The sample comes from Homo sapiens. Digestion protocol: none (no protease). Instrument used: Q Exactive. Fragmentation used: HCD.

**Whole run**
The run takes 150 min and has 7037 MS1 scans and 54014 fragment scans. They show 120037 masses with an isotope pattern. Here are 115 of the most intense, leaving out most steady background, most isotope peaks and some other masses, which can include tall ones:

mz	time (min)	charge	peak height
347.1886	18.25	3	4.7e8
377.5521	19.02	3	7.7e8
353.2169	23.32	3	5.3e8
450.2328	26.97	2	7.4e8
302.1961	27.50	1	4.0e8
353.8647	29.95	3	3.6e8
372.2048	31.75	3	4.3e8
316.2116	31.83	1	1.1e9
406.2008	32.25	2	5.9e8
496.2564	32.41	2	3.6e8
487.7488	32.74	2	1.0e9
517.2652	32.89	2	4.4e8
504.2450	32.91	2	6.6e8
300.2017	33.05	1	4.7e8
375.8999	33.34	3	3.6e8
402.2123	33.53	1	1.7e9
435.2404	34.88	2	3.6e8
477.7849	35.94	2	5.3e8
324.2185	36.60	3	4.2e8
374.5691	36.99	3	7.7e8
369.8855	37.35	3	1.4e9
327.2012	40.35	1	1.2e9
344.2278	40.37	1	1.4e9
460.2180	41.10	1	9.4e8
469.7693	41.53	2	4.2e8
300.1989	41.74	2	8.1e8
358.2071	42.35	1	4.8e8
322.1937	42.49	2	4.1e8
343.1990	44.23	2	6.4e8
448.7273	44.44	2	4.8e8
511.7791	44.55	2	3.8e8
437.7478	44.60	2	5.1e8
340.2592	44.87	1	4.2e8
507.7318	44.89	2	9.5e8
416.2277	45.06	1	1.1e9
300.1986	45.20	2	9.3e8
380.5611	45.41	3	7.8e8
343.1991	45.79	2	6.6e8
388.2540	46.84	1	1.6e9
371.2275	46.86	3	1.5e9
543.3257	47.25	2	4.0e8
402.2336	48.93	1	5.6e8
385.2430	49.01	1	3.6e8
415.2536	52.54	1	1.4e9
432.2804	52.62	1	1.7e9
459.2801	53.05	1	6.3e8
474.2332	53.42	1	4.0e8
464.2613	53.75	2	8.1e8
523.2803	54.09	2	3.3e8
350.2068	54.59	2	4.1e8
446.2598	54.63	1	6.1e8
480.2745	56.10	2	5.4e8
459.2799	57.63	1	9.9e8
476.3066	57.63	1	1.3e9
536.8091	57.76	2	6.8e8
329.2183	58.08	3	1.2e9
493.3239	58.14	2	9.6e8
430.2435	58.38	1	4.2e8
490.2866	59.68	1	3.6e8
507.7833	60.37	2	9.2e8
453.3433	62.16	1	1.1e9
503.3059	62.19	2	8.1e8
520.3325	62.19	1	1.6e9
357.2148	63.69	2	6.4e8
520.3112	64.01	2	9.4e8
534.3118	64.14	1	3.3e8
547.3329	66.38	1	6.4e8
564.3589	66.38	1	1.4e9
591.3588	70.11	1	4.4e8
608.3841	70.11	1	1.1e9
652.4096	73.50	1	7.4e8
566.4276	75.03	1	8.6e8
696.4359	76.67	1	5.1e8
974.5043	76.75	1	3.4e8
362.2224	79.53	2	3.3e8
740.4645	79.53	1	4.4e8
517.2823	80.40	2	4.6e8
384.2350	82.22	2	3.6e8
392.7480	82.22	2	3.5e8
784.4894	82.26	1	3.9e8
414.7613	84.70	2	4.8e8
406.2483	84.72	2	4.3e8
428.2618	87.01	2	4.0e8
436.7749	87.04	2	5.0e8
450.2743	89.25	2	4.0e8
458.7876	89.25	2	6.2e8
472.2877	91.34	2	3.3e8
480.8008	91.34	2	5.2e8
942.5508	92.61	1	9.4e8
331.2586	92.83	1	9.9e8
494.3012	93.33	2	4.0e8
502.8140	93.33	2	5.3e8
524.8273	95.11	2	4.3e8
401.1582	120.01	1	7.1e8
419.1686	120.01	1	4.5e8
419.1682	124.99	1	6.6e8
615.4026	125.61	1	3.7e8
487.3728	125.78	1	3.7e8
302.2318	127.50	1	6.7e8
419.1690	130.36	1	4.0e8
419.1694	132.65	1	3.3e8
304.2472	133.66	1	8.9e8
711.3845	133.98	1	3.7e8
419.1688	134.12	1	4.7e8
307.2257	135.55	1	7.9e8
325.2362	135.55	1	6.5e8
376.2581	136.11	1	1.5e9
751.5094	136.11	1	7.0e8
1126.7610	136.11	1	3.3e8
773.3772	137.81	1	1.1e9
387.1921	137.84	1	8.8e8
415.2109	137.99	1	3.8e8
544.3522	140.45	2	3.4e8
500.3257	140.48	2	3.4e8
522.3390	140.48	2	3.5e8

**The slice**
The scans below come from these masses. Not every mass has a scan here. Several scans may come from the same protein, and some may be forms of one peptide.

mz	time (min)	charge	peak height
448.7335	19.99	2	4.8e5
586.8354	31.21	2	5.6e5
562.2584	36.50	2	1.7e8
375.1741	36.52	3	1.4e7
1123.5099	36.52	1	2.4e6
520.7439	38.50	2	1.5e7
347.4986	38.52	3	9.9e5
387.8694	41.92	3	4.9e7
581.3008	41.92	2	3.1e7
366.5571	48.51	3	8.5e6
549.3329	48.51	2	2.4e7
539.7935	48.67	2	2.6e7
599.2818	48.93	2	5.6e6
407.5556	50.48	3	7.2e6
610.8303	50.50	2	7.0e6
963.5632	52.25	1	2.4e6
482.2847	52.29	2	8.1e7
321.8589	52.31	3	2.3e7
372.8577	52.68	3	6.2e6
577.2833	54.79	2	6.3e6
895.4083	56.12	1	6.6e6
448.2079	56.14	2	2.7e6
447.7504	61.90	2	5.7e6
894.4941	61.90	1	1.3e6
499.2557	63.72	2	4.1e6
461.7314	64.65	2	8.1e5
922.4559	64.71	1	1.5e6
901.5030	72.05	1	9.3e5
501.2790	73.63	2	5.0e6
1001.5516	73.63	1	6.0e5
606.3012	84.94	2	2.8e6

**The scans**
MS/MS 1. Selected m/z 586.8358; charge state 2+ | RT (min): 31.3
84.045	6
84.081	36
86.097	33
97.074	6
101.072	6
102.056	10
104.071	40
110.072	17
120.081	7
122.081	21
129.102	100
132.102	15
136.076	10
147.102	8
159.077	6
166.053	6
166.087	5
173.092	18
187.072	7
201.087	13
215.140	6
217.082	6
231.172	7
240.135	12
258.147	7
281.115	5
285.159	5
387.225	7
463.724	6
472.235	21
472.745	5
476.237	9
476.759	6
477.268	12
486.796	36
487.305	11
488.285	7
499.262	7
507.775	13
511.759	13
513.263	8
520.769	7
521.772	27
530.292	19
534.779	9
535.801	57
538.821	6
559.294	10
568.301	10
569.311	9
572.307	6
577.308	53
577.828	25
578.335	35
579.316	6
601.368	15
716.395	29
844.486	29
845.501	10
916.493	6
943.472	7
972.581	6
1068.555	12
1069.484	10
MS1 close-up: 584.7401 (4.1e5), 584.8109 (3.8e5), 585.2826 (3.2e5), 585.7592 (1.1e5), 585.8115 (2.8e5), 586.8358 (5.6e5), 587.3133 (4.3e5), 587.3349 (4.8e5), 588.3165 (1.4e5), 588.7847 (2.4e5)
Peptide: AEKKDIAERL - firm
Source protein: Uncharacterized protein KIAA0513 (KIAA0513, O60268)
Fragment ions:
m/z 84.05: E-H2O immonium
m/z 84.08: K-NH3 immonium
m/z 86.10: L/I immonium
m/z 102.06: E immonium
m/z 132.10: y(1)
m/z 173.09: a(2)
m/z 201.09: b(2)
m/z 486.80: y(8) 2+
m/z 488.29: y(4)
m/z 572.31: b(5)
m/z 577.83: parent-H2O 2+
m/z 578.34: parent-H2O 2+ M+1
m/z 601.37: y(5)
m/z 716.40: y(6)
m/z 844.49: y(7)
m/z 972.58: y(8)

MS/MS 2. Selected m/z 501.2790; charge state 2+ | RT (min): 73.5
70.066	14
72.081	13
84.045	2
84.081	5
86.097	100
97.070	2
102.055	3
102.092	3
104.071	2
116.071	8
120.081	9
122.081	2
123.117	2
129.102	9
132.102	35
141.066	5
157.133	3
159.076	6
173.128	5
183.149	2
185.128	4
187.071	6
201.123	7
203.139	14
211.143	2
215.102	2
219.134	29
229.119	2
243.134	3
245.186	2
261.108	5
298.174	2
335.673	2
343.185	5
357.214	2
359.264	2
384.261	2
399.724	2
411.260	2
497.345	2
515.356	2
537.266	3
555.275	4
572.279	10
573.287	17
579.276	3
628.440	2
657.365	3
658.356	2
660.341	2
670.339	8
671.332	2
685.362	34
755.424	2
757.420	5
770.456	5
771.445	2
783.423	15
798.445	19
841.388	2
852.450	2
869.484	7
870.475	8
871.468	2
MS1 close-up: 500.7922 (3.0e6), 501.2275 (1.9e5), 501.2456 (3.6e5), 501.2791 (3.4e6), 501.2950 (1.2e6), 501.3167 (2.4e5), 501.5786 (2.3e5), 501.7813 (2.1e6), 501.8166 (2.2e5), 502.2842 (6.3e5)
Peptide: KDITDPLSL - firm
Source protein: 7SK snRNA methylphosphate capping enzyme (MEPCE, Q7L2J0)
Fragment ions:
m/z 70.07: P immonium
m/z 84.08: K-NH3 immonium
m/z 86.10: L/I immonium
m/z 132.10: y(1)
m/z 183.15: int(PL-CO)
m/z 201.12: y(2)-H2O
m/z 211.14: int(PL)
m/z 219.13: y(2)
m/z 229.12: int(DI)
m/z 298.17: int(PLS)
m/z 335.67: b(6) 2+
m/z 357.21: b(3)
m/z 411.26: y(4)-H2O
m/z 555.28: b(5)-H2O
m/z 573.29: b(5)
m/z 670.34: b(6)
m/z 755.42: a(7)
m/z 783.42: b(7)
m/z 852.45: b(8)-H2O

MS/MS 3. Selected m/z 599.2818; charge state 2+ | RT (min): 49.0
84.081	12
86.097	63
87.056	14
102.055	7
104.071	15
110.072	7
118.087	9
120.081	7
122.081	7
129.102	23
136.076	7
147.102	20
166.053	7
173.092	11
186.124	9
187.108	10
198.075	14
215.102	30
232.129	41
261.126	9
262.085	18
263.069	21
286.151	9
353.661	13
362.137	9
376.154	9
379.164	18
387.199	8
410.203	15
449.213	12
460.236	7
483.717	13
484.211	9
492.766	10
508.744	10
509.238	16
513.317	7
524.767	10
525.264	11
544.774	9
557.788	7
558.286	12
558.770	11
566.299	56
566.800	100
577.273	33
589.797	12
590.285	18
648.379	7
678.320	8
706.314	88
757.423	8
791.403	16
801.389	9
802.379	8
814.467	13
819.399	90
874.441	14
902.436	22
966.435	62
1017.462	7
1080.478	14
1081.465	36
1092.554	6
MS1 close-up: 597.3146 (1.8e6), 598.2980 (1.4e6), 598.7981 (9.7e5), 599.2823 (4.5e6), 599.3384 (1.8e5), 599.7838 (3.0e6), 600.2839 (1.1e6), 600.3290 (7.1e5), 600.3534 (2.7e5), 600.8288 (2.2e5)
Peptide: REYQELM[Oxidation]NV - firm
Source protein: Keratin, type II cytoskeletal 8 (KRT8, P05787) (or a close relative)
Fragment ions:
m/z 86.10: L/I immonium
m/z 87.06: N immonium
m/z 102.06: E immonium
m/z 118.09: y(1)
m/z 136.08: Y immonium
m/z 215.10: y(2)-NH3
m/z 232.13: y(2)
m/z 261.13: int(LM[Oxidation])
m/z 262.09: int(M[Oxidation]N)
m/z 286.15: b(2)
m/z 353.66: b(5) 2+
m/z 362.14: y(3)-NH3
m/z 379.16: y(3)
m/z 410.20: b(6) 2+
m/z 449.21: b(3)
m/z 483.72: b(7) 2+
m/z 577.27: b(4)
m/z 678.32: a(5)
m/z 706.31: b(5)
m/z 791.40: a(6)
m/z 801.39: b(6)-H2O
m/z 802.38: b(6)-NH3
m/z 819.40: b(6)
m/z 902.44: b(7)-CH4SO
m/z 966.44: b(7)
m/z 1080.48: b(8)

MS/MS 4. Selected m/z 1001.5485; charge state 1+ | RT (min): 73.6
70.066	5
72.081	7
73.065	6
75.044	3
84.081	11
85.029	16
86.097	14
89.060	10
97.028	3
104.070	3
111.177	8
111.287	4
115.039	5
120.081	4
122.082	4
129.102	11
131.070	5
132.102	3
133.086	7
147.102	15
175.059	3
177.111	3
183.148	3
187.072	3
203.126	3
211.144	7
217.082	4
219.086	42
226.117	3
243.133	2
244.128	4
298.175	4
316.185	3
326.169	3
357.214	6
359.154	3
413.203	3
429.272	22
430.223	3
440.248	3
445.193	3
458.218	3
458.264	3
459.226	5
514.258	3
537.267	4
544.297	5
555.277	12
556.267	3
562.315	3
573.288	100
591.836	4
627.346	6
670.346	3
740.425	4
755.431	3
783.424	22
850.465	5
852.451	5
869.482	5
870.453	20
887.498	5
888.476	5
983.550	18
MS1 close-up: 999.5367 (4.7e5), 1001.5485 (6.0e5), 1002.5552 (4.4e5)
The same neutral mass as scan 2, in a different charge state and at about the same time. Recurring here: that scan's b(3), b(5), b(6), b(7) and y(1).
Peptide: KDITDPLSL - firm
Source protein: 7SK snRNA methylphosphate capping enzyme (MEPCE, Q7L2J0)
Fragment ions:
m/z 70.07: P immonium
m/z 84.08: K-NH3 immonium
m/z 86.10: L/I immonium
m/z 132.10: y(1)
m/z 183.15: int(PL-CO)
m/z 211.14: int(PL)
m/z 217.08: int(TD)
m/z 244.13: b(2)
m/z 298.18: int(PLS)
m/z 326.17: int(DPL)
m/z 357.21: b(3)
m/z 413.20: int(DPLS)
m/z 429.27: y(4)
m/z 440.25: b(4)-H2O
m/z 445.19: int(DITD)
m/z 458.26: b(4)
m/z 544.30: y(5)
m/z 555.28: b(5)-H2O
m/z 556.27: b(5)-NH3
m/z 573.29: b(5)
m/z 670.35: b(6)
m/z 740.43: y(7)-H2O
m/z 755.43: a(7)
m/z 783.42: b(7)
m/z 852.45: b(8)-H2O
m/z 870.45: b(8)
m/z 983.55: parent-H2O

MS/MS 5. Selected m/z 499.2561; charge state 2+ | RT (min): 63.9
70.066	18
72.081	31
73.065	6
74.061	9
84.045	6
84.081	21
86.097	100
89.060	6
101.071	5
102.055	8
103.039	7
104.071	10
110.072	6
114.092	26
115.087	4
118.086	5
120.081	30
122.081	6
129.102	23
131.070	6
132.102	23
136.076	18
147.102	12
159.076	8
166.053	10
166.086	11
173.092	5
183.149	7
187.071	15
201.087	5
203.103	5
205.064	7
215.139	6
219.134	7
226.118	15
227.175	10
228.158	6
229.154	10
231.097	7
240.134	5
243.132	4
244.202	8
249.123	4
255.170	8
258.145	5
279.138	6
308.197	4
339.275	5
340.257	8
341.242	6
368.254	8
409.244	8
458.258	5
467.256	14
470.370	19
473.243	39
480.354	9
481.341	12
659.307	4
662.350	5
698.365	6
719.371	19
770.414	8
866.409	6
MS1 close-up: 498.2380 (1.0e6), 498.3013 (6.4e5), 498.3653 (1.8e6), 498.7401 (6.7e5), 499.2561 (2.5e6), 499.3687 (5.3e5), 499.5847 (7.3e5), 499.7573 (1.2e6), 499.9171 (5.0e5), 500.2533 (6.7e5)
Peptide: KETVGFGM[Oxidation]L - firm
Source protein: Ragulator complex protein LAMTOR2 (LAMTOR2, Q9Y2Q5)
Fragment ions:
m/z 72.08: V immonium
m/z 74.06: T immonium
m/z 84.05: E-H2O immonium
m/z 84.08: K-NH3 immonium
m/z 86.10: L/I immonium
m/z 102.06: E immonium
m/z 114.09: y(1)-H2O
m/z 120.08: F immonium
m/z 132.10: y(1)
m/z 215.14: y(2)-CH4SO
m/z 240.13: b(2)-H2O
m/z 258.15: b(2)
m/z 279.14: y(2)
m/z 458.26: b(4)
m/z 467.26: parent-CH4SO 2+
m/z 662.35: b(6)
m/z 719.37: b(7)
m/z 866.41: b(8)

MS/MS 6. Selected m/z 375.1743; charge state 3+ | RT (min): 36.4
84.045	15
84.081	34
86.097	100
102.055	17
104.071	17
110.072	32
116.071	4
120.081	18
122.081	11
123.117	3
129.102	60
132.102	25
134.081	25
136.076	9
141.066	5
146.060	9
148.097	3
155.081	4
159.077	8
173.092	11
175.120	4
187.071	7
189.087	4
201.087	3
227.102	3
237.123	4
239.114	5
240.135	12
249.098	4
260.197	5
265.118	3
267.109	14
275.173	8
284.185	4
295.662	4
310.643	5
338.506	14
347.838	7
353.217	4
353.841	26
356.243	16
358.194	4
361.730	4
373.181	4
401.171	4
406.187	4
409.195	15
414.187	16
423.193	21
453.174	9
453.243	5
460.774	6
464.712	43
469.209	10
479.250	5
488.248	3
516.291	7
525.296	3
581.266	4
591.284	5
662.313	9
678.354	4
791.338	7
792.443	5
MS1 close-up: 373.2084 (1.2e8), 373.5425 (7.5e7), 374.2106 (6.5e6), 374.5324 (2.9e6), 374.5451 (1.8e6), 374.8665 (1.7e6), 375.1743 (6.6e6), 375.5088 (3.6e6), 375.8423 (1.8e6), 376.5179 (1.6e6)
Peptide: HEADKTYM[Oxidation]L - firm
Source protein: TIP41-like protein (TIPRL, O75663)
Fragment ions:
m/z 84.05: E-H2O immonium
m/z 84.08: K-NH3 immonium
m/z 86.10: L/I immonium
m/z 102.06: E immonium
m/z 110.07: H immonium
m/z 132.10: y(1)
m/z 136.08: Y immonium
m/z 239.11: a(2)
m/z 249.10: b(2)-H2O
m/z 267.11: b(2)
m/z 353.84: parent-CH4SO 3+
m/z 414.19: b(7)-H2O 2+
m/z 423.19: b(7) 2+
m/z 453.17: b(4)
m/z 479.25: y(4)-CH4SO
m/z 581.27: b(5)

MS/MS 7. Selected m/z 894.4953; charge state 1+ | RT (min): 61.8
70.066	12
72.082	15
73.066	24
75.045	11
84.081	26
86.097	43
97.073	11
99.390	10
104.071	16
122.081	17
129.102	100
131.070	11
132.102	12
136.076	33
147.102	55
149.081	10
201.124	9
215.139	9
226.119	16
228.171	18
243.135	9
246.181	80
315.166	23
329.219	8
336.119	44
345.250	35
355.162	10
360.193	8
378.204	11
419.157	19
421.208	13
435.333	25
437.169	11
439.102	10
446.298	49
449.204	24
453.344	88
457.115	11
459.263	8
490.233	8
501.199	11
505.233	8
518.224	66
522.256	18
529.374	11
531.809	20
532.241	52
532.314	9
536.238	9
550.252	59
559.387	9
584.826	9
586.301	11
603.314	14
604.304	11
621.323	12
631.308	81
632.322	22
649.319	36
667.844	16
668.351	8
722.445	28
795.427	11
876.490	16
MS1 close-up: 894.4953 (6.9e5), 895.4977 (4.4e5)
Peptide: GDYITVKV - firm
Source protein: M-phase phosphoprotein 8 (MPHOSPH8, Q99549)
Fragment ions:
m/z 72.08: V immonium
m/z 84.08: K-NH3 immonium
m/z 86.10: L/I immonium
m/z 136.08: Y immonium
m/z 201.12: int(TV)
m/z 215.14: int(IT)
m/z 228.17: y(2)-H2O
m/z 246.18: y(2)
m/z 329.22: int(TVK)
m/z 336.12: b(3)
m/z 345.25: y(3)
m/z 360.19: int(YIT-H2O)
m/z 378.20: int(YIT)
m/z 421.21: a(4)
m/z 446.30: y(4)
m/z 449.20: b(4)
m/z 522.26: a(5)
m/z 532.24: b(5)-H2O
m/z 550.25: b(5)
m/z 559.39: y(5)
m/z 621.32: a(6)
m/z 631.31: b(6)-H2O
m/z 649.32: b(6)
m/z 722.45: y(6)
m/z 876.49: parent-H2O

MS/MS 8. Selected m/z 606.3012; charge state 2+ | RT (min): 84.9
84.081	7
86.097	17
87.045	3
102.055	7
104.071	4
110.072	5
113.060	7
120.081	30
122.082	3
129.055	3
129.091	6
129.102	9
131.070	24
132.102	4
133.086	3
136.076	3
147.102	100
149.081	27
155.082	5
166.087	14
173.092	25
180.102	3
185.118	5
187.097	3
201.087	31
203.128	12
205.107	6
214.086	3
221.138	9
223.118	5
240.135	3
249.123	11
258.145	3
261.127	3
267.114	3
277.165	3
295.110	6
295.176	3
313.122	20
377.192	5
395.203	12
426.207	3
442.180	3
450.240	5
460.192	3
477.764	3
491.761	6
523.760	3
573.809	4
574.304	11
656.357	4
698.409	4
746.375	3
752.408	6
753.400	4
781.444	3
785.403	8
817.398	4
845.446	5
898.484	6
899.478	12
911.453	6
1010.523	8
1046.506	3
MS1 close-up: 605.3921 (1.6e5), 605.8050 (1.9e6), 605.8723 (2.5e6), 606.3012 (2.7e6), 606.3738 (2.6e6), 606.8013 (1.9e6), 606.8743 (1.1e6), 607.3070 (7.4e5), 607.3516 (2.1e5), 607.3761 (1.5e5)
Peptide: KEHPIFFM[Oxidation]F - firm
Source protein: GPI-anchor transamidase component PIGU (PIGU, Q9H490)
Fragment ions:
m/z 84.08: K-NH3 immonium
m/z 86.10: L/I immonium
m/z 102.06: E immonium
m/z 110.07: H immonium
m/z 120.08: F immonium
m/z 166.09: y(1)
m/z 240.14: b(2)-H2O
m/z 249.12: y(2)-CH4SO
m/z 258.15: b(2)
m/z 295.11: y(2)-H2O
m/z 313.12: y(2)
m/z 377.19: b(3)-H2O
m/z 395.20: b(3)
m/z 442.18: y(3)-H2O
m/z 450.24: b(7) 2+
m/z 460.19: y(3)
m/z 523.76: b(8) 2+
m/z 574.30: parent-CH4SO 2+
m/z 752.41: b(6)
m/z 753.40: y(6)-CH4SO
m/z 817.40: y(6)
m/z 899.48: b(7)
m/z 1046.51: b(8)

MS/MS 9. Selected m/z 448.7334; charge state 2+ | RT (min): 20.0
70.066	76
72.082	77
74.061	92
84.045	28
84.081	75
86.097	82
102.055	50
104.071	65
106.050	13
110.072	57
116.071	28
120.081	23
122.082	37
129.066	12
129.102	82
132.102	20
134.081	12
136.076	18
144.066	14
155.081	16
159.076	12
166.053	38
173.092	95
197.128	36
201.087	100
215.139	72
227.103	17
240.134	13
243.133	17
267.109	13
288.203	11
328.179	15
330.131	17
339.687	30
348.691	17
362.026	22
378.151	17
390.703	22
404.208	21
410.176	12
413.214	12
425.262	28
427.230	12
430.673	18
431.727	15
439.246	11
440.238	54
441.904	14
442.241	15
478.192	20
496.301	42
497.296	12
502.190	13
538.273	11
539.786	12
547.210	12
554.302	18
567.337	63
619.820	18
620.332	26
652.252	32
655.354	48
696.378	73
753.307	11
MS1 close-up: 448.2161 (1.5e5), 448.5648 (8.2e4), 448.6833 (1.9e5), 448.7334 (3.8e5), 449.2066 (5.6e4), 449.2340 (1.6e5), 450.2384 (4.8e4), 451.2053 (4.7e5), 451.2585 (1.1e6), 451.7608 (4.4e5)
Peptide: AEEAAHRL - firm
Source protein: Neurobeachin-like protein 2 (NBEAL2, Q6ZNJ1)
Fragment ions:
m/z 84.05: E-H2O immonium
m/z 86.10: L/I immonium
m/z 102.06: E immonium
m/z 110.07: H immonium
m/z 132.10: y(1)
m/z 173.09: a(2)
m/z 201.09: b(2)
m/z 288.20: y(2)
m/z 330.13: b(3)
m/z 339.69: y(6)-H2O 2+
m/z 348.69: y(6) 2+
m/z 404.21: y(7)-H2O 2+
m/z 413.21: y(7) 2+
m/z 425.26: y(3)
m/z 496.30: y(4)
m/z 567.34: y(5)
m/z 696.38: y(6)

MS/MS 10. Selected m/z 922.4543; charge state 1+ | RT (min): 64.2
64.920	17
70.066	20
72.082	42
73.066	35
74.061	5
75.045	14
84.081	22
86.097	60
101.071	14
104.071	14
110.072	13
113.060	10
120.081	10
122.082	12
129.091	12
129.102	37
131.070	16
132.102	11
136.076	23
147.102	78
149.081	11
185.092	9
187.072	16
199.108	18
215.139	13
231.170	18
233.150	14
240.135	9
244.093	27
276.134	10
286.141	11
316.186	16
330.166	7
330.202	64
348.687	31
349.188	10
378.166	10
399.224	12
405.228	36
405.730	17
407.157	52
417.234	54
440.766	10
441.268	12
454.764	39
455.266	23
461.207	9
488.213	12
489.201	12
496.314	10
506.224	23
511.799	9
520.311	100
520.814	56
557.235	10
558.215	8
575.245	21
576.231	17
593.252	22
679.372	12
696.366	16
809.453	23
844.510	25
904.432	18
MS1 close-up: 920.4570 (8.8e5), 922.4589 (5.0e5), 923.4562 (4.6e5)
Peptide: QDYVSPTL - firm
Source protein: Neurobeachin-like protein 2 (NBEAL2, Q6ZNJ1)
Fragment ions:
m/z 70.07: P immonium
m/z 72.08: V immonium
m/z 74.06: T immonium
m/z 86.10: L/I immonium
m/z 101.07: a(1)
m/z 132.10: y(1)
m/z 136.08: Y immonium
m/z 215.14: y(2)-H2O
m/z 233.15: y(2)
m/z 244.09: b(2)
m/z 286.14: int(SPT)
m/z 330.20: y(3)
m/z 378.17: int(DYV)
m/z 399.22: y(4)-H2O
m/z 407.16: b(3)
m/z 417.23: y(4)
m/z 488.21: b(4)-H2O
m/z 489.20: b(4)-NH3
m/z 506.22: b(4)
m/z 575.25: b(5)-H2O
m/z 576.23: b(5)-NH3
m/z 593.25: b(5)
m/z 679.37: y(6)
m/z 904.43: parent-H2O

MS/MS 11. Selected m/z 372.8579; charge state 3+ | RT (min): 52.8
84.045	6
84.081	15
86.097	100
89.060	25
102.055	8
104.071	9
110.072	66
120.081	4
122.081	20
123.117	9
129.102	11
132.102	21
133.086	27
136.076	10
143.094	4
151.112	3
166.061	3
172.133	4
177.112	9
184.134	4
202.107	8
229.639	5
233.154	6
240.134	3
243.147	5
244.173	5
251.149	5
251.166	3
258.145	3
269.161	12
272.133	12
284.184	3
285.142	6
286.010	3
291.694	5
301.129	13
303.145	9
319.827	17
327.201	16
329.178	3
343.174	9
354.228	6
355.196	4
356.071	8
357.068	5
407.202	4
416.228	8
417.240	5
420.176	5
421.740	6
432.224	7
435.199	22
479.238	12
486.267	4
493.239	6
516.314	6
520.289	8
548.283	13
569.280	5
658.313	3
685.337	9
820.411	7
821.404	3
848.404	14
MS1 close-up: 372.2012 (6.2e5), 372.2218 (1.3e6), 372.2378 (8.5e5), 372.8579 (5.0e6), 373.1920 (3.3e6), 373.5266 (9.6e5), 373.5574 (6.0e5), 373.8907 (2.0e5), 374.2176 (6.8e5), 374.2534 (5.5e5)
Peptide: RDYLHYHI - firm
Source protein: Actin-related protein 2/3 complex subunit 2 (ARPC2, O15144)
Fragment ions:
m/z 86.10: L/I immonium
m/z 110.07: H immonium
m/z 132.10: y(1)
m/z 136.08: Y immonium
m/z 251.15: y(2)-H2O
m/z 269.16: y(2)
m/z 272.13: b(2)
m/z 285.14: y(4) 2+
m/z 301.13: int(HY)
m/z 343.17: b(5) 2+
m/z 407.20: a(3)
m/z 432.22: y(3)
m/z 435.20: b(3)
m/z 493.24: b(7) 2+
m/z 520.29: a(4)
m/z 548.28: b(4)
m/z 569.28: y(4)
m/z 685.34: b(5)
m/z 820.41: a(6)
m/z 848.40: b(6)

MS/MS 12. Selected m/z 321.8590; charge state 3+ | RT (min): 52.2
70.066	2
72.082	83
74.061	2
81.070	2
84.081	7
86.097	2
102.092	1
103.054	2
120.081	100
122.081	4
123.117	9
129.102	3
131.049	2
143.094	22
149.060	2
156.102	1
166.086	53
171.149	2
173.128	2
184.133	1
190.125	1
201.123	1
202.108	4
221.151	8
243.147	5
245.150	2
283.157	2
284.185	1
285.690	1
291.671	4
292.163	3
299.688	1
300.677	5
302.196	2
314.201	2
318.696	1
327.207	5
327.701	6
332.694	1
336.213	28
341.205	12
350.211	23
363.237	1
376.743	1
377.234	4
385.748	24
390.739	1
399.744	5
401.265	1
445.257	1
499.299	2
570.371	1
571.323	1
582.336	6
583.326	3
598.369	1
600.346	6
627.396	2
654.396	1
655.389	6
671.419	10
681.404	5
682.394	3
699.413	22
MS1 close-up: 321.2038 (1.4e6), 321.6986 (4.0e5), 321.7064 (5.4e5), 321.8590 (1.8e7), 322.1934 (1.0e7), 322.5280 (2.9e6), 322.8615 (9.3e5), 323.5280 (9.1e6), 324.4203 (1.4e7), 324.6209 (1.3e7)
Peptide: KDRVTVVF - firm
Source protein: Actin-related protein 2/3 complex subunit 2 (ARPC2, O15144)
Fragment ions:
m/z 72.08: V immonium
m/z 74.06: T immonium
m/z 84.08: K-NH3 immonium
m/z 120.08: F immonium
m/z 166.09: y(1)
m/z 173.13: int(VT-CO)
m/z 201.12: int(VT)
m/z 291.67: b(5)-H2O 2+
m/z 292.16: b(5)-NH3 2+
m/z 300.68: b(5) 2+
m/z 341.21: b(6)-H2O 2+
m/z 350.21: b(6) 2+
m/z 390.74: b(7)-H2O 2+
m/z 399.74: b(7) 2+
m/z 499.30: b(4)
m/z 582.34: b(5)-H2O
m/z 600.35: b(5)
m/z 671.42: a(6)
m/z 681.40: b(6)-H2O
m/z 682.39: b(6)-NH3
m/z 699.41: b(6)

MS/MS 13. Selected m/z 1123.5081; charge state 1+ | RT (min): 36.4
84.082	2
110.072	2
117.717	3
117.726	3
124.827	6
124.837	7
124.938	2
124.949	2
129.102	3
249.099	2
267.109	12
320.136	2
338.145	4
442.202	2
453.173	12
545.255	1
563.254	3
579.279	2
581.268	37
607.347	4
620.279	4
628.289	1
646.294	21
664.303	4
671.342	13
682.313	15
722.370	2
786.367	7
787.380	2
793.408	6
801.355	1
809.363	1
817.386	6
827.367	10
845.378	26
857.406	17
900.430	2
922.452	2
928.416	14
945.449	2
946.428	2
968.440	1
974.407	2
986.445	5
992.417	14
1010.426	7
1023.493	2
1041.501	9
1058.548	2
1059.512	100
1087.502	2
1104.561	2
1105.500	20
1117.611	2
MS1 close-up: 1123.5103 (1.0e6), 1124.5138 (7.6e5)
The same neutral mass as scan 6, at another charge and at about the same time. Recurring here: scan 6's b(2), b(4) and b(5).
Peptide: HEADKTYM[Oxidation]L - firm
Source protein: TIP41-like protein (TIPRL, O75663)
Fragment ions:
m/z 84.08: K-NH3 immonium
m/z 110.07: H immonium
m/z 267.11: b(2)
m/z 338.15: b(3)
m/z 442.20: y(3)
m/z 453.17: b(4)
m/z 563.25: b(5)-H2O
m/z 581.27: b(5)
m/z 607.35: y(5)-CH4SO
m/z 664.30: b(6)-H2O
m/z 671.34: y(5)
m/z 682.31: b(6)
m/z 722.37: y(6)-CH4SO
m/z 786.37: y(6)
m/z 793.41: y(7)-CH4SO
m/z 817.39: a(7)
m/z 827.37: b(7)-H2O
m/z 845.38: b(7)
m/z 857.41: y(7)
m/z 922.45: y(8)-CH4SO
m/z 928.42: b(8)-CH4SO
m/z 968.44: y(8)-H2O
m/z 974.41: b(8)-H2O
m/z 986.45: y(8)
m/z 992.42: b(8)
m/z 1059.51: parent-CH4SO
m/z 1105.50: parent-H2O

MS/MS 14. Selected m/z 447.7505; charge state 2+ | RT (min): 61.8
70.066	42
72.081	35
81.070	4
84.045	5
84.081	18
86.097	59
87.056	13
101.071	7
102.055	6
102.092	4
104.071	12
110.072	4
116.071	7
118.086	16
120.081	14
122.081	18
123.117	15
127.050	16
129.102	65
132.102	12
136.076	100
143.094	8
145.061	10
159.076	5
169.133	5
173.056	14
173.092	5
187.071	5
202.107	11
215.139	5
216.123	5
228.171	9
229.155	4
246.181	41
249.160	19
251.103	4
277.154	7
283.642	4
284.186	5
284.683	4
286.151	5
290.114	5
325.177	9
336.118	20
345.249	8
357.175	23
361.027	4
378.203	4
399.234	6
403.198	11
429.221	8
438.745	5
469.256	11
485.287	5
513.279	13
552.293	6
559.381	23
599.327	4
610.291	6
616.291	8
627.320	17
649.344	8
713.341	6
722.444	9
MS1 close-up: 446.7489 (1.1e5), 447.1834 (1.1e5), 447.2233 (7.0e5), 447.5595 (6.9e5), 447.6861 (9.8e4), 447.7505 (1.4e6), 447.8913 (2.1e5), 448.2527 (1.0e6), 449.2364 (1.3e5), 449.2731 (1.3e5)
Same neutral mass as scan 7, at another charge and at about the same time. Shared peaks include scan 7's b(3), y(2), y(3), y(5) and y(6).
Peptide: GDYITVKV - good
Source protein: M-phase phosphoprotein 8 (MPHOSPH8, Q99549)
Fragment ions:
m/z 72.08: V immonium
m/z 84.08: K-NH3 immonium
m/z 86.10: L/I immonium
m/z 118.09: y(1)
m/z 136.08: Y immonium
m/z 145.06: a(2)
m/z 173.06: b(2)
m/z 215.14: y(4)-NH3 2+
m/z 228.17: y(2)-H2O
m/z 229.16: y(2)-NH3
m/z 246.18: y(2)
m/z 249.16: int(YI-CO)
m/z 277.15: int(YI)
m/z 336.12: b(3)
m/z 345.25: y(3)
m/z 378.20: int(YIT)
m/z 438.75: parent-H2O 2+
m/z 559.38: y(5)
m/z 722.44: y(6)
Likely also present: REINNPM[Oxidation]FRF/3 at m/z 447.22, with b(2) 286.15, b(3) 399.23, y(3) 469.26, b(4) 513.28, y(4) 616.29, b(5) 627.32, y(5) 713.34

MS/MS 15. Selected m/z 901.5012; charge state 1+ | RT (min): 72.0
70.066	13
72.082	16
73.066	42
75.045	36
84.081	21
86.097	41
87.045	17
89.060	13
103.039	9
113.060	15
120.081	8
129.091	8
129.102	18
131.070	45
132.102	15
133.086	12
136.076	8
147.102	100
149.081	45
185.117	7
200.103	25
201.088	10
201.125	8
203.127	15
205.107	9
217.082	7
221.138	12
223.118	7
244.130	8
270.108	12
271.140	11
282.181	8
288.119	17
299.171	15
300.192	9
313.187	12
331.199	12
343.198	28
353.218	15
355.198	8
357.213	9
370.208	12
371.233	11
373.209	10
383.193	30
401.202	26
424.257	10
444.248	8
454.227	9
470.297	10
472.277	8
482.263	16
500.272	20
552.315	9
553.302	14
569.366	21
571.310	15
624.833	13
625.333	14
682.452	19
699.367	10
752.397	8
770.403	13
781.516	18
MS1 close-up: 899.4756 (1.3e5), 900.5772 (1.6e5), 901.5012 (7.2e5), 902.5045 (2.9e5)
Peptide: AESIVAQAL - firm
Source protein: Capping protein, Arp2/3 and myosin-I linker protein 2 (CARMIL2, Q6F5E8)
Fragment ions:
m/z 72.08: V immonium
m/z 86.10: L/I immonium
m/z 132.10: y(1)
m/z 201.09: b(2)
m/z 271.14: int(AQA)
m/z 282.18: int(SIV-H2O)
m/z 288.12: b(3)
m/z 299.17: int(VAQ)
m/z 300.19: int(SIV)
m/z 313.19: y(3)-H2O
m/z 331.20: y(3)
m/z 370.21: int(VAQA)
m/z 373.21: a(4)
m/z 383.19: b(4)-H2O
m/z 401.20: b(4)
m/z 472.28: a(5)
m/z 482.26: b(5)-H2O
m/z 500.27: b(5)
m/z 553.30: b(6)-H2O
m/z 571.31: b(6)
m/z 699.37: b(7)
m/z 752.40: b(8)-H2O
m/z 770.40: b(8)

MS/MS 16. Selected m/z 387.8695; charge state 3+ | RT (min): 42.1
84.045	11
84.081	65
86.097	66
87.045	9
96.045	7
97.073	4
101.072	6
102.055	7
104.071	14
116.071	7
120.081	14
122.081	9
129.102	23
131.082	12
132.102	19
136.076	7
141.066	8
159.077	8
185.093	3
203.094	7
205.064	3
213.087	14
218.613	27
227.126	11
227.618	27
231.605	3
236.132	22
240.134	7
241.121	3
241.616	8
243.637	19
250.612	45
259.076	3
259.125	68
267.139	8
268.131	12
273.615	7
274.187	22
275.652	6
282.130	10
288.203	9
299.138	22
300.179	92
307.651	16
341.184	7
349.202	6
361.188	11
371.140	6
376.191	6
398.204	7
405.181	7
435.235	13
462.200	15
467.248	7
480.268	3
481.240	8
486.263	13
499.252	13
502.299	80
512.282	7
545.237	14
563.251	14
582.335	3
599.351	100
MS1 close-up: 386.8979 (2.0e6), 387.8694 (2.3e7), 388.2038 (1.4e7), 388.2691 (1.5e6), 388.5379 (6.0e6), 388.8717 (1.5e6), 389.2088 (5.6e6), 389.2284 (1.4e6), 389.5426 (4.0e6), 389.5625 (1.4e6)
Peptide: KEM[Oxidation]GTPDVRI - firm
Source protein: Large ribosomal subunit protein eL31 (RPL31, P62899)
Fragment ions:
m/z 84.05: E-H2O immonium
m/z 84.08: K-NH3 immonium
m/z 86.10: L/I immonium
m/z 102.06: E immonium
m/z 131.08: int(GT-CO)
m/z 132.10: y(1)
m/z 141.07: int(GT-H2O)
m/z 159.08: int(GT)
m/z 185.09: int(PD-CO)
m/z 203.09: b(3) 2+
m/z 205.06: int(M[Oxidation]G)
m/z 213.09: int(PD)
m/z 231.61: b(4) 2+
m/z 240.13: b(2)-H2O
m/z 241.12: b(2)-NH3
m/z 273.62: b(5)-NH3 2+
m/z 282.13: b(5) 2+
m/z 288.20: y(2)
m/z 300.18: y(5) 2+
m/z 341.18: b(3)-CH4SO
m/z 398.20: b(4)-CH4SO
m/z 405.18: b(3)
m/z 462.20: b(4)
m/z 499.25: b(5)-CH4SO
m/z 502.30: y(4)
m/z 545.24: b(5)-H2O
m/z 563.25: b(5)
m/z 599.35: y(5)

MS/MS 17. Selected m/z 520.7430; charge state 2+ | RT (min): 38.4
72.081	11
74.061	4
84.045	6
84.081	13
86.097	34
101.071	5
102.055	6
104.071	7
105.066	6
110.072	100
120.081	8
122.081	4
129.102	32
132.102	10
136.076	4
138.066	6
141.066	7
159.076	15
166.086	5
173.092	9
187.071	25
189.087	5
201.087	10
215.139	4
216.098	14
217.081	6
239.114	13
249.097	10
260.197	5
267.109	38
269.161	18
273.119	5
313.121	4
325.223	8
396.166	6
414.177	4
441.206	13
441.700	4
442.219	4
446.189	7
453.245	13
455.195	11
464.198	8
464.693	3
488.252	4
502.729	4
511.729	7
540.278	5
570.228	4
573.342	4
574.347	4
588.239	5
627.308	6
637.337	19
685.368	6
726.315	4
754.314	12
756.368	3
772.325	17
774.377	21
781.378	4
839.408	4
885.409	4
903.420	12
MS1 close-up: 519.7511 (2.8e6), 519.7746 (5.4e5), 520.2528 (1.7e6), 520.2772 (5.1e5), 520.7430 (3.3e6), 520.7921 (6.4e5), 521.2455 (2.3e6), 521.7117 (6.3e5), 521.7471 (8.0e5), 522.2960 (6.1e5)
Peptide: HEFSSPSHL - firm
Source protein: Tumor protein 63 (TP63, Q9H3D4)
Fragment ions:
m/z 84.05: E-H2O immonium
m/z 86.10: L/I immonium
m/z 102.06: E immonium
m/z 110.07: H immonium
m/z 120.08: F immonium
m/z 132.10: y(1)
m/z 239.11: a(2)
m/z 249.10: b(2)-H2O
m/z 267.11: b(2)
m/z 269.16: y(2)
m/z 396.17: b(3)-H2O
m/z 414.18: b(3)
m/z 446.19: b(8)-H2O 2+
m/z 453.25: y(4)
m/z 455.20: b(8) 2+
m/z 540.28: y(5)
m/z 570.23: b(5)-H2O
m/z 588.24: b(5)
m/z 627.31: y(6)
m/z 754.31: b(7)-H2O
m/z 756.37: y(7)-H2O
m/z 772.33: b(7)
m/z 774.38: y(7)
m/z 885.41: y(8)-H2O
m/z 903.42: y(8)

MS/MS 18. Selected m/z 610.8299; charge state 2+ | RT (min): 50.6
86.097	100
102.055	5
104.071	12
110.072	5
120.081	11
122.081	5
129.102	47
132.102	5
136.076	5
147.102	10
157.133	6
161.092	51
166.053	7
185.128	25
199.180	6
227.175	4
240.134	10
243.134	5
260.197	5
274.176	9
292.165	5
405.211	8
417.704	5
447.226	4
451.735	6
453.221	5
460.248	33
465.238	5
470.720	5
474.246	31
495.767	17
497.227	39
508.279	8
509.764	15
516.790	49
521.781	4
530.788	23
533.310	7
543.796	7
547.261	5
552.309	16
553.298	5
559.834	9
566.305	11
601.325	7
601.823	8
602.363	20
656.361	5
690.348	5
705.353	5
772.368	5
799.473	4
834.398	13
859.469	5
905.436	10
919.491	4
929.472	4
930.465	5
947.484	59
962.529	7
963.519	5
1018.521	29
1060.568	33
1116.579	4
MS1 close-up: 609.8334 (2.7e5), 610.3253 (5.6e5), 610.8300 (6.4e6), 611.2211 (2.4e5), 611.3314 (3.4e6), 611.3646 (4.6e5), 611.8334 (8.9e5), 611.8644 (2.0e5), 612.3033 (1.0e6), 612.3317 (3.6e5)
Peptide: KEFKGDEILAA - firm
Source protein: RING-type E3 ubiquitin-protein ligase PPIL2 (PPIL2, Q13356)
Fragment ions:
m/z 86.10: L/I immonium
m/z 102.06: E immonium
m/z 120.08: F immonium
m/z 157.13: int(LA-CO)
m/z 161.09: y(2)
m/z 185.13: int(LA)
m/z 199.18: int(IL-CO)
m/z 227.18: int(IL)
m/z 240.13: b(2)-H2O
m/z 243.13: int(EI)
m/z 274.18: y(3)
m/z 405.21: b(3)
m/z 417.70: b(7) 2+
m/z 465.24: b(8)-H2O 2+
m/z 474.25: b(8) 2+
m/z 521.78: b(9)-H2O 2+
m/z 530.79: b(9) 2+
m/z 533.31: b(4)
m/z 566.31: b(10) 2+
m/z 601.82: parent-H2O 2+
m/z 705.35: b(6)
m/z 834.40: b(7)
m/z 919.49: a(8)
m/z 929.47: b(8)-H2O
m/z 930.47: b(8)-NH3
m/z 947.48: b(8)
m/z 963.52: y(9)
m/z 1060.57: b(9)

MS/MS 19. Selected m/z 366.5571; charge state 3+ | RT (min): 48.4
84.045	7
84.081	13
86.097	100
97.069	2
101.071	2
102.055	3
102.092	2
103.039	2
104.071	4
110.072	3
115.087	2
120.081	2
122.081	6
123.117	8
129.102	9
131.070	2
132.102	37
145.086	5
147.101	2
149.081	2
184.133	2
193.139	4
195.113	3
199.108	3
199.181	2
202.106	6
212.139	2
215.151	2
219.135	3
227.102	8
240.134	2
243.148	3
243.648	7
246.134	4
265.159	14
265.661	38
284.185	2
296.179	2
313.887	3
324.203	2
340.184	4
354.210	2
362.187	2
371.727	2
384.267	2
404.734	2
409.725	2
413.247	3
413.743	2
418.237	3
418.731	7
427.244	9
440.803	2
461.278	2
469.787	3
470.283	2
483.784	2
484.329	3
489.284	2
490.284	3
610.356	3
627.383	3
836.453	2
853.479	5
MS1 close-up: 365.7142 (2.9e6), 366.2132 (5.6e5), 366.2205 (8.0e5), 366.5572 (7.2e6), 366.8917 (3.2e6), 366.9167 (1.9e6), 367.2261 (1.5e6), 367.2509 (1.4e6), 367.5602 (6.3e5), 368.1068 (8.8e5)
Peptide: KEKIQPEIL - good
Source protein: Engulfment and cell motility protein 1 (ELMO1, Q92556)
Fragment ions:
m/z 84.05: E-H2O immonium
m/z 84.08: K-NH3 immonium
m/z 86.10: L/I immonium
m/z 101.07: Q immonium
m/z 102.06: E immonium
m/z 132.10: y(1)
m/z 199.11: int(PE-CO)
m/z 227.10: int(PE)
m/z 240.13: b(2)-H2O
m/z 340.18: int(PEI)
m/z 354.21: b(6)-NH3 2+
m/z 418.24: b(7)-H2O 2+
m/z 418.73: b(7)-NH3 2+
m/z 427.24: b(7) 2+
m/z 483.78: b(8) 2+
m/z 610.36: b(5)-NH3
m/z 627.38: b(5)
m/z 836.45: b(7)-NH3
m/z 853.48: b(7)

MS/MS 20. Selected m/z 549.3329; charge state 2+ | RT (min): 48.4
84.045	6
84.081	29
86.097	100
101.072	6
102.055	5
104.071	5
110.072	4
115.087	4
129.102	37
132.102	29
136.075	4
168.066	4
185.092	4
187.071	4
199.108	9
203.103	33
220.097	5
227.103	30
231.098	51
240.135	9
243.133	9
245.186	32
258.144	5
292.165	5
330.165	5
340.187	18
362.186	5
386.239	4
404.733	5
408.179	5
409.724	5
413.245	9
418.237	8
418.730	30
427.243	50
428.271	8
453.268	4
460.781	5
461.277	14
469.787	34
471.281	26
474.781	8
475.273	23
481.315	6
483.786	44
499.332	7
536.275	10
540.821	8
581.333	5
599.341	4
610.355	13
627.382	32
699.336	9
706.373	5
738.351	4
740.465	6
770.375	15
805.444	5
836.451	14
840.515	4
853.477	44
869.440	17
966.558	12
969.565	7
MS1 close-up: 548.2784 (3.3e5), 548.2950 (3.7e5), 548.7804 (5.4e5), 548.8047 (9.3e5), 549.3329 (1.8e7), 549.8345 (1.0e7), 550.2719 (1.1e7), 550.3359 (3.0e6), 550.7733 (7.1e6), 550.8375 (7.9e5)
The same neutral mass as scan 19, in a different charge state and at about the same time. Recurring here: that scan's b(5), b(7), b(7) 2+, b(8) 2+ and y(1).
Peptide: KEKIQPEIL - firm
Source protein: Engulfment and cell motility protein 1 (ELMO1, Q92556)
Fragment ions:
m/z 84.05: E-H2O immonium
m/z 84.08: K-NH3 immonium
m/z 86.10: L/I immonium
m/z 101.07: Q immonium
m/z 102.06: E immonium
m/z 132.10: y(1)
m/z 199.11: int(PE-CO)
m/z 227.10: int(PE)
m/z 240.14: b(2)-H2O
m/z 243.13: int(EI)
m/z 245.19: y(2)
m/z 258.14: b(2)
m/z 340.19: int(PEI)
m/z 386.24: b(3)
m/z 418.24: b(7)-H2O 2+
m/z 418.73: b(7)-NH3 2+
m/z 427.24: b(7) 2+
m/z 453.27: y(4)-H2O
m/z 471.28: y(4)
m/z 474.78: b(8)-H2O 2+
m/z 475.27: b(8)-NH3 2+
m/z 481.32: b(4)-H2O
m/z 483.79: b(8) 2+
m/z 540.82: parent-NH3 2+
m/z 581.33: y(5)-H2O
m/z 599.34: y(5)
m/z 610.36: b(5)-NH3
m/z 627.38: b(5)
m/z 836.45: b(7)-NH3
m/z 840.52: y(7)
m/z 853.48: b(7)
m/z 966.56: b(8)
m/z 969.57: y(8)
Likely also present: TEVAYKM[Oxidation]EL/2 at m/z 550.27, with b(2) 231.10, b(3) 330.17, y(3) 408.18, y(4) 536.28, y(5) 699.34, y(6) 770.38, y(7) 869.44

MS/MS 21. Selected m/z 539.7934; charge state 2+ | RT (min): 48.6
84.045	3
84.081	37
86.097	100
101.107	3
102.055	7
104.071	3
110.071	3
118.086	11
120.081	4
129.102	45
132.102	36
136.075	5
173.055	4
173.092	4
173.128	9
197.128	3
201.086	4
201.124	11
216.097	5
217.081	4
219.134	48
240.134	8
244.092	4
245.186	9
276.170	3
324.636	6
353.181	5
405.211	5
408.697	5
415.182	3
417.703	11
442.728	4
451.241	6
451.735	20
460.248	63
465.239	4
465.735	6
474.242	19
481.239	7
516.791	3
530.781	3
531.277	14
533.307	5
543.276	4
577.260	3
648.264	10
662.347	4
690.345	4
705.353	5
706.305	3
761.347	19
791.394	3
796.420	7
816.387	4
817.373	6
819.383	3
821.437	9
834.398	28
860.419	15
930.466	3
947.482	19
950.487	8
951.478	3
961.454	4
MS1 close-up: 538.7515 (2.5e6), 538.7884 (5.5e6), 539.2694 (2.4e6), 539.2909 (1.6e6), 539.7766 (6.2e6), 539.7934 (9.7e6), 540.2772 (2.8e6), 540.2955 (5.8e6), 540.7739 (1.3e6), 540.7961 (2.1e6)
Relative to scan 18, the neutral mass is about 142.07 Da lighter. Recurring here: that scan's b(3), b(4), b(6), b(7), b(7) 2+, b(8) and b(8) 2+. Moved by the same mass: scan 18's y(3) to 132.10 (y(1) here), y(9) to 821.44 (y(7) here).
Peptide: KEFKGDEIL - firm
Source protein: RING-type E3 ubiquitin-protein ligase PPIL2 (PPIL2, Q13356)
Fragment ions:
m/z 84.05: E-H2O immonium
m/z 84.08: K-NH3 immonium
m/z 86.10: L/I immonium
m/z 101.11: a(1)
m/z 102.06: E immonium
m/z 120.08: F immonium
m/z 132.10: y(1)
m/z 173.06: int(GD)
m/z 240.13: b(2)-H2O
m/z 245.19: y(2)
m/z 276.17: int(FK)
m/z 353.18: b(6) 2+
m/z 405.21: b(3)
m/z 408.70: b(7)-H2O 2+
m/z 415.18: int(GDEI)
m/z 417.70: b(7) 2+
m/z 465.24: b(8)-H2O 2+
m/z 465.74: b(8)-NH3 2+
m/z 474.24: b(8) 2+
m/z 531.28: parent-NH3 2+
m/z 533.31: b(4)
m/z 705.35: b(6)
m/z 816.39: b(7)-H2O
m/z 817.37: b(7)-NH3
m/z 821.44: y(7)
m/z 834.40: b(7)
m/z 947.48: b(8)
m/z 950.49: y(8)

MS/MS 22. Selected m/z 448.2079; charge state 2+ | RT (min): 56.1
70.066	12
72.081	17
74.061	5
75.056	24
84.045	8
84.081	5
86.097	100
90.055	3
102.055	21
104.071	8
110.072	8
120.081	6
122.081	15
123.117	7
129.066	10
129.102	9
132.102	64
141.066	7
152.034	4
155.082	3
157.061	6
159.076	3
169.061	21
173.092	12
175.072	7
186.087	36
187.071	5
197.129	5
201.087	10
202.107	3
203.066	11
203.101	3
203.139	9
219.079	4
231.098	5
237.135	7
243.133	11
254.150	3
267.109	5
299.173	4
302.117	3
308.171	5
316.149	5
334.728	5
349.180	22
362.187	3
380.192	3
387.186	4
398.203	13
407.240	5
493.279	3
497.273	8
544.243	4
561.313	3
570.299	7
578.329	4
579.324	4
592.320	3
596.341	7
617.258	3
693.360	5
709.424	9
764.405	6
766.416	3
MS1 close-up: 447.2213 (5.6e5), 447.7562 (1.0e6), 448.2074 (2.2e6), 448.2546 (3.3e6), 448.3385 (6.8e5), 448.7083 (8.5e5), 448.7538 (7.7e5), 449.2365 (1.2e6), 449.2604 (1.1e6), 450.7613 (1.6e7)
Peptide: SDIAM[Oxidation]TEL - firm
Source protein: 14-3-3 protein epsilon (YWHAE, P62258)
Fragment ions:
m/z 74.06: T immonium
m/z 84.05: E-H2O immonium
m/z 86.10: L/I immonium
m/z 102.06: E immonium
m/z 132.10: y(1)
m/z 175.07: a(2)
m/z 203.07: b(2)
m/z 243.13: y(2)-H2O
m/z 316.15: b(3)
m/z 362.19: y(3)
m/z 387.19: b(4)
m/z 617.26: b(6)-H2O

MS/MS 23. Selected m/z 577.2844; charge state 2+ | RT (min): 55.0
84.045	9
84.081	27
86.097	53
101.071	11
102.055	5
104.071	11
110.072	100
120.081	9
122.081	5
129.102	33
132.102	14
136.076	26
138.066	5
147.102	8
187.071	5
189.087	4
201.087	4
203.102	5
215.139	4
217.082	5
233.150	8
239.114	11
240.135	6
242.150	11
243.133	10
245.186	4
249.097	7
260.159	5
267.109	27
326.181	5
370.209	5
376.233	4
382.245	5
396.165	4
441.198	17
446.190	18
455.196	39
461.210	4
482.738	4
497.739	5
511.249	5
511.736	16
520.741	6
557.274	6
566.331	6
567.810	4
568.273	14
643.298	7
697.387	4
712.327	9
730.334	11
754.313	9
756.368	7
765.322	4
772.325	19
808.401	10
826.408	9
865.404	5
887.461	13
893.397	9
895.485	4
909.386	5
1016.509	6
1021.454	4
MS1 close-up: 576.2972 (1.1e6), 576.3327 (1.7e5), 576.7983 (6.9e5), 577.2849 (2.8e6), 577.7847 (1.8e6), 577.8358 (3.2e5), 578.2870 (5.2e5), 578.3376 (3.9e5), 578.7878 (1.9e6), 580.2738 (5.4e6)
Relative to scan 17, this peptide measures about 113.08 Da heavier. The peaks in common include scan 17's b(2), b(7), b(8) 2+ and y(1). Shifted by that mass: that scan's y(2) to 382.25 (y(3) here), y(4) to 566.33 (y(5) here), y(7) to 887.46 (y(8) here), y(8) to 1016.51 (y(9) here).
Peptide: HEFSSPSHLL - firm
Source protein: Tumor protein 63 (TP63, Q9H3D4)
Fragment ions:
m/z 84.05: E-H2O immonium
m/z 86.10: L/I immonium
m/z 102.06: E immonium
m/z 110.07: H immonium
m/z 120.08: F immonium
m/z 132.10: y(1)
m/z 239.11: a(2)
m/z 245.19: y(2)
m/z 249.10: b(2)-H2O
m/z 267.11: b(2)
m/z 382.25: y(3)
m/z 396.17: b(3)-H2O
m/z 446.19: b(8)-H2O 2+
m/z 455.20: b(8) 2+
m/z 511.74: b(9) 2+
m/z 566.33: y(5)
m/z 754.31: b(7)-H2O
m/z 772.33: b(7)
m/z 887.46: y(8)
m/z 909.39: b(8)
m/z 1016.51: y(9)

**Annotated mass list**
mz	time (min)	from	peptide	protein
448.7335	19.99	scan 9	AEEAAHRL	NBEAL2
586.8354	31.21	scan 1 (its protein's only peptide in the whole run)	AEKKDIAERL	KIAA0513 (rests on one peptide)
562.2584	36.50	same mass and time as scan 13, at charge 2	HEADKTYM[Oxidation]L	TIPRL
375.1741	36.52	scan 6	HEADKTYM[Oxidation]L	TIPRL
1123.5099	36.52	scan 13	HEADKTYM[Oxidation]L	TIPRL
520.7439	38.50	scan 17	HEFSSPSHL	TP63
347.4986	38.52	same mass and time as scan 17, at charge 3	HEFSSPSHL	TP63
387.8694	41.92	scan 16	KEM[Oxidation]GTPDVRI	RPL31
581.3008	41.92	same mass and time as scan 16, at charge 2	KEM[Oxidation]GTPDVRI	RPL31
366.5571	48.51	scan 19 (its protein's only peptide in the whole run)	KEKIQPEIL	ELMO1 (rests on one peptide)
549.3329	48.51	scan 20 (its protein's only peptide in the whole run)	KEKIQPEIL	ELMO1 (rests on one peptide)
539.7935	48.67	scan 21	KEFKGDEIL	PPIL2
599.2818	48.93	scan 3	REYQELM[Oxidation]NV	KRT8 (or a close relative)
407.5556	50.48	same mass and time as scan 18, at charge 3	KEFKGDEILAA	PPIL2
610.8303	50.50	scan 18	KEFKGDEILAA	PPIL2
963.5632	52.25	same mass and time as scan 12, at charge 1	KDRVTVVF	ARPC2
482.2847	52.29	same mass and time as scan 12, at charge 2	KDRVTVVF	ARPC2
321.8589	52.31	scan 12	KDRVTVVF	ARPC2
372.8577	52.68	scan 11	RDYLHYHI	ARPC2
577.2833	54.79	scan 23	HEFSSPSHLL	TP63
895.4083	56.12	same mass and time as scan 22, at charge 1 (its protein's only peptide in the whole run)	SDIAM[Oxidation]TEL	YWHAE (rests on one peptide)
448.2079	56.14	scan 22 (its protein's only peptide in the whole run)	SDIAM[Oxidation]TEL	YWHAE (rests on one peptide)
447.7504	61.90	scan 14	GDYITVKV	MPHOSPH8
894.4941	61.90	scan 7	GDYITVKV	MPHOSPH8
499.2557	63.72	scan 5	KETVGFGM[Oxidation]L	LAMTOR2
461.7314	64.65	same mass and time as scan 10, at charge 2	QDYVSPTL	NBEAL2
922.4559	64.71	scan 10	QDYVSPTL	NBEAL2
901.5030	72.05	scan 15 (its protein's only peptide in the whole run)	AESIVAQAL	CARMIL2 (rests on one peptide)
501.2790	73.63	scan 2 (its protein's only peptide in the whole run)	KDITDPLSL	MEPCE (rests on one peptide)
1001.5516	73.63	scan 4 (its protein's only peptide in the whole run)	KDITDPLSL	MEPCE (rests on one peptide)
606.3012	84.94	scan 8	KEHPIFFM[Oxidation]F	PIGU

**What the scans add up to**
- Scans 9 and 10: 2 peptides of Neurobeachin-like protein 2 (NBEAL2, Q6ZNJ1). These scans cover residues 2104-2111 and 2348-2355 of its 2754 residues.
- Scans 11 and 12: 2 peptides of Actin-related protein 2/3 complex subunit 2 (ARPC2, O15144). These scans cover residues 158-165 and 248-255 of its 300 residues.
- Scans 17 and 23: 2 peptides of Tumor protein 63 (TP63, Q9H3D4). These scans cover residues 608-617 of its 680 residues.
- Scans 18 and 21: 2 peptides of RING-type E3 ubiquitin-protein ligase PPIL2 (PPIL2, Q13356). These scans cover residues 213-223 of its 520 residues.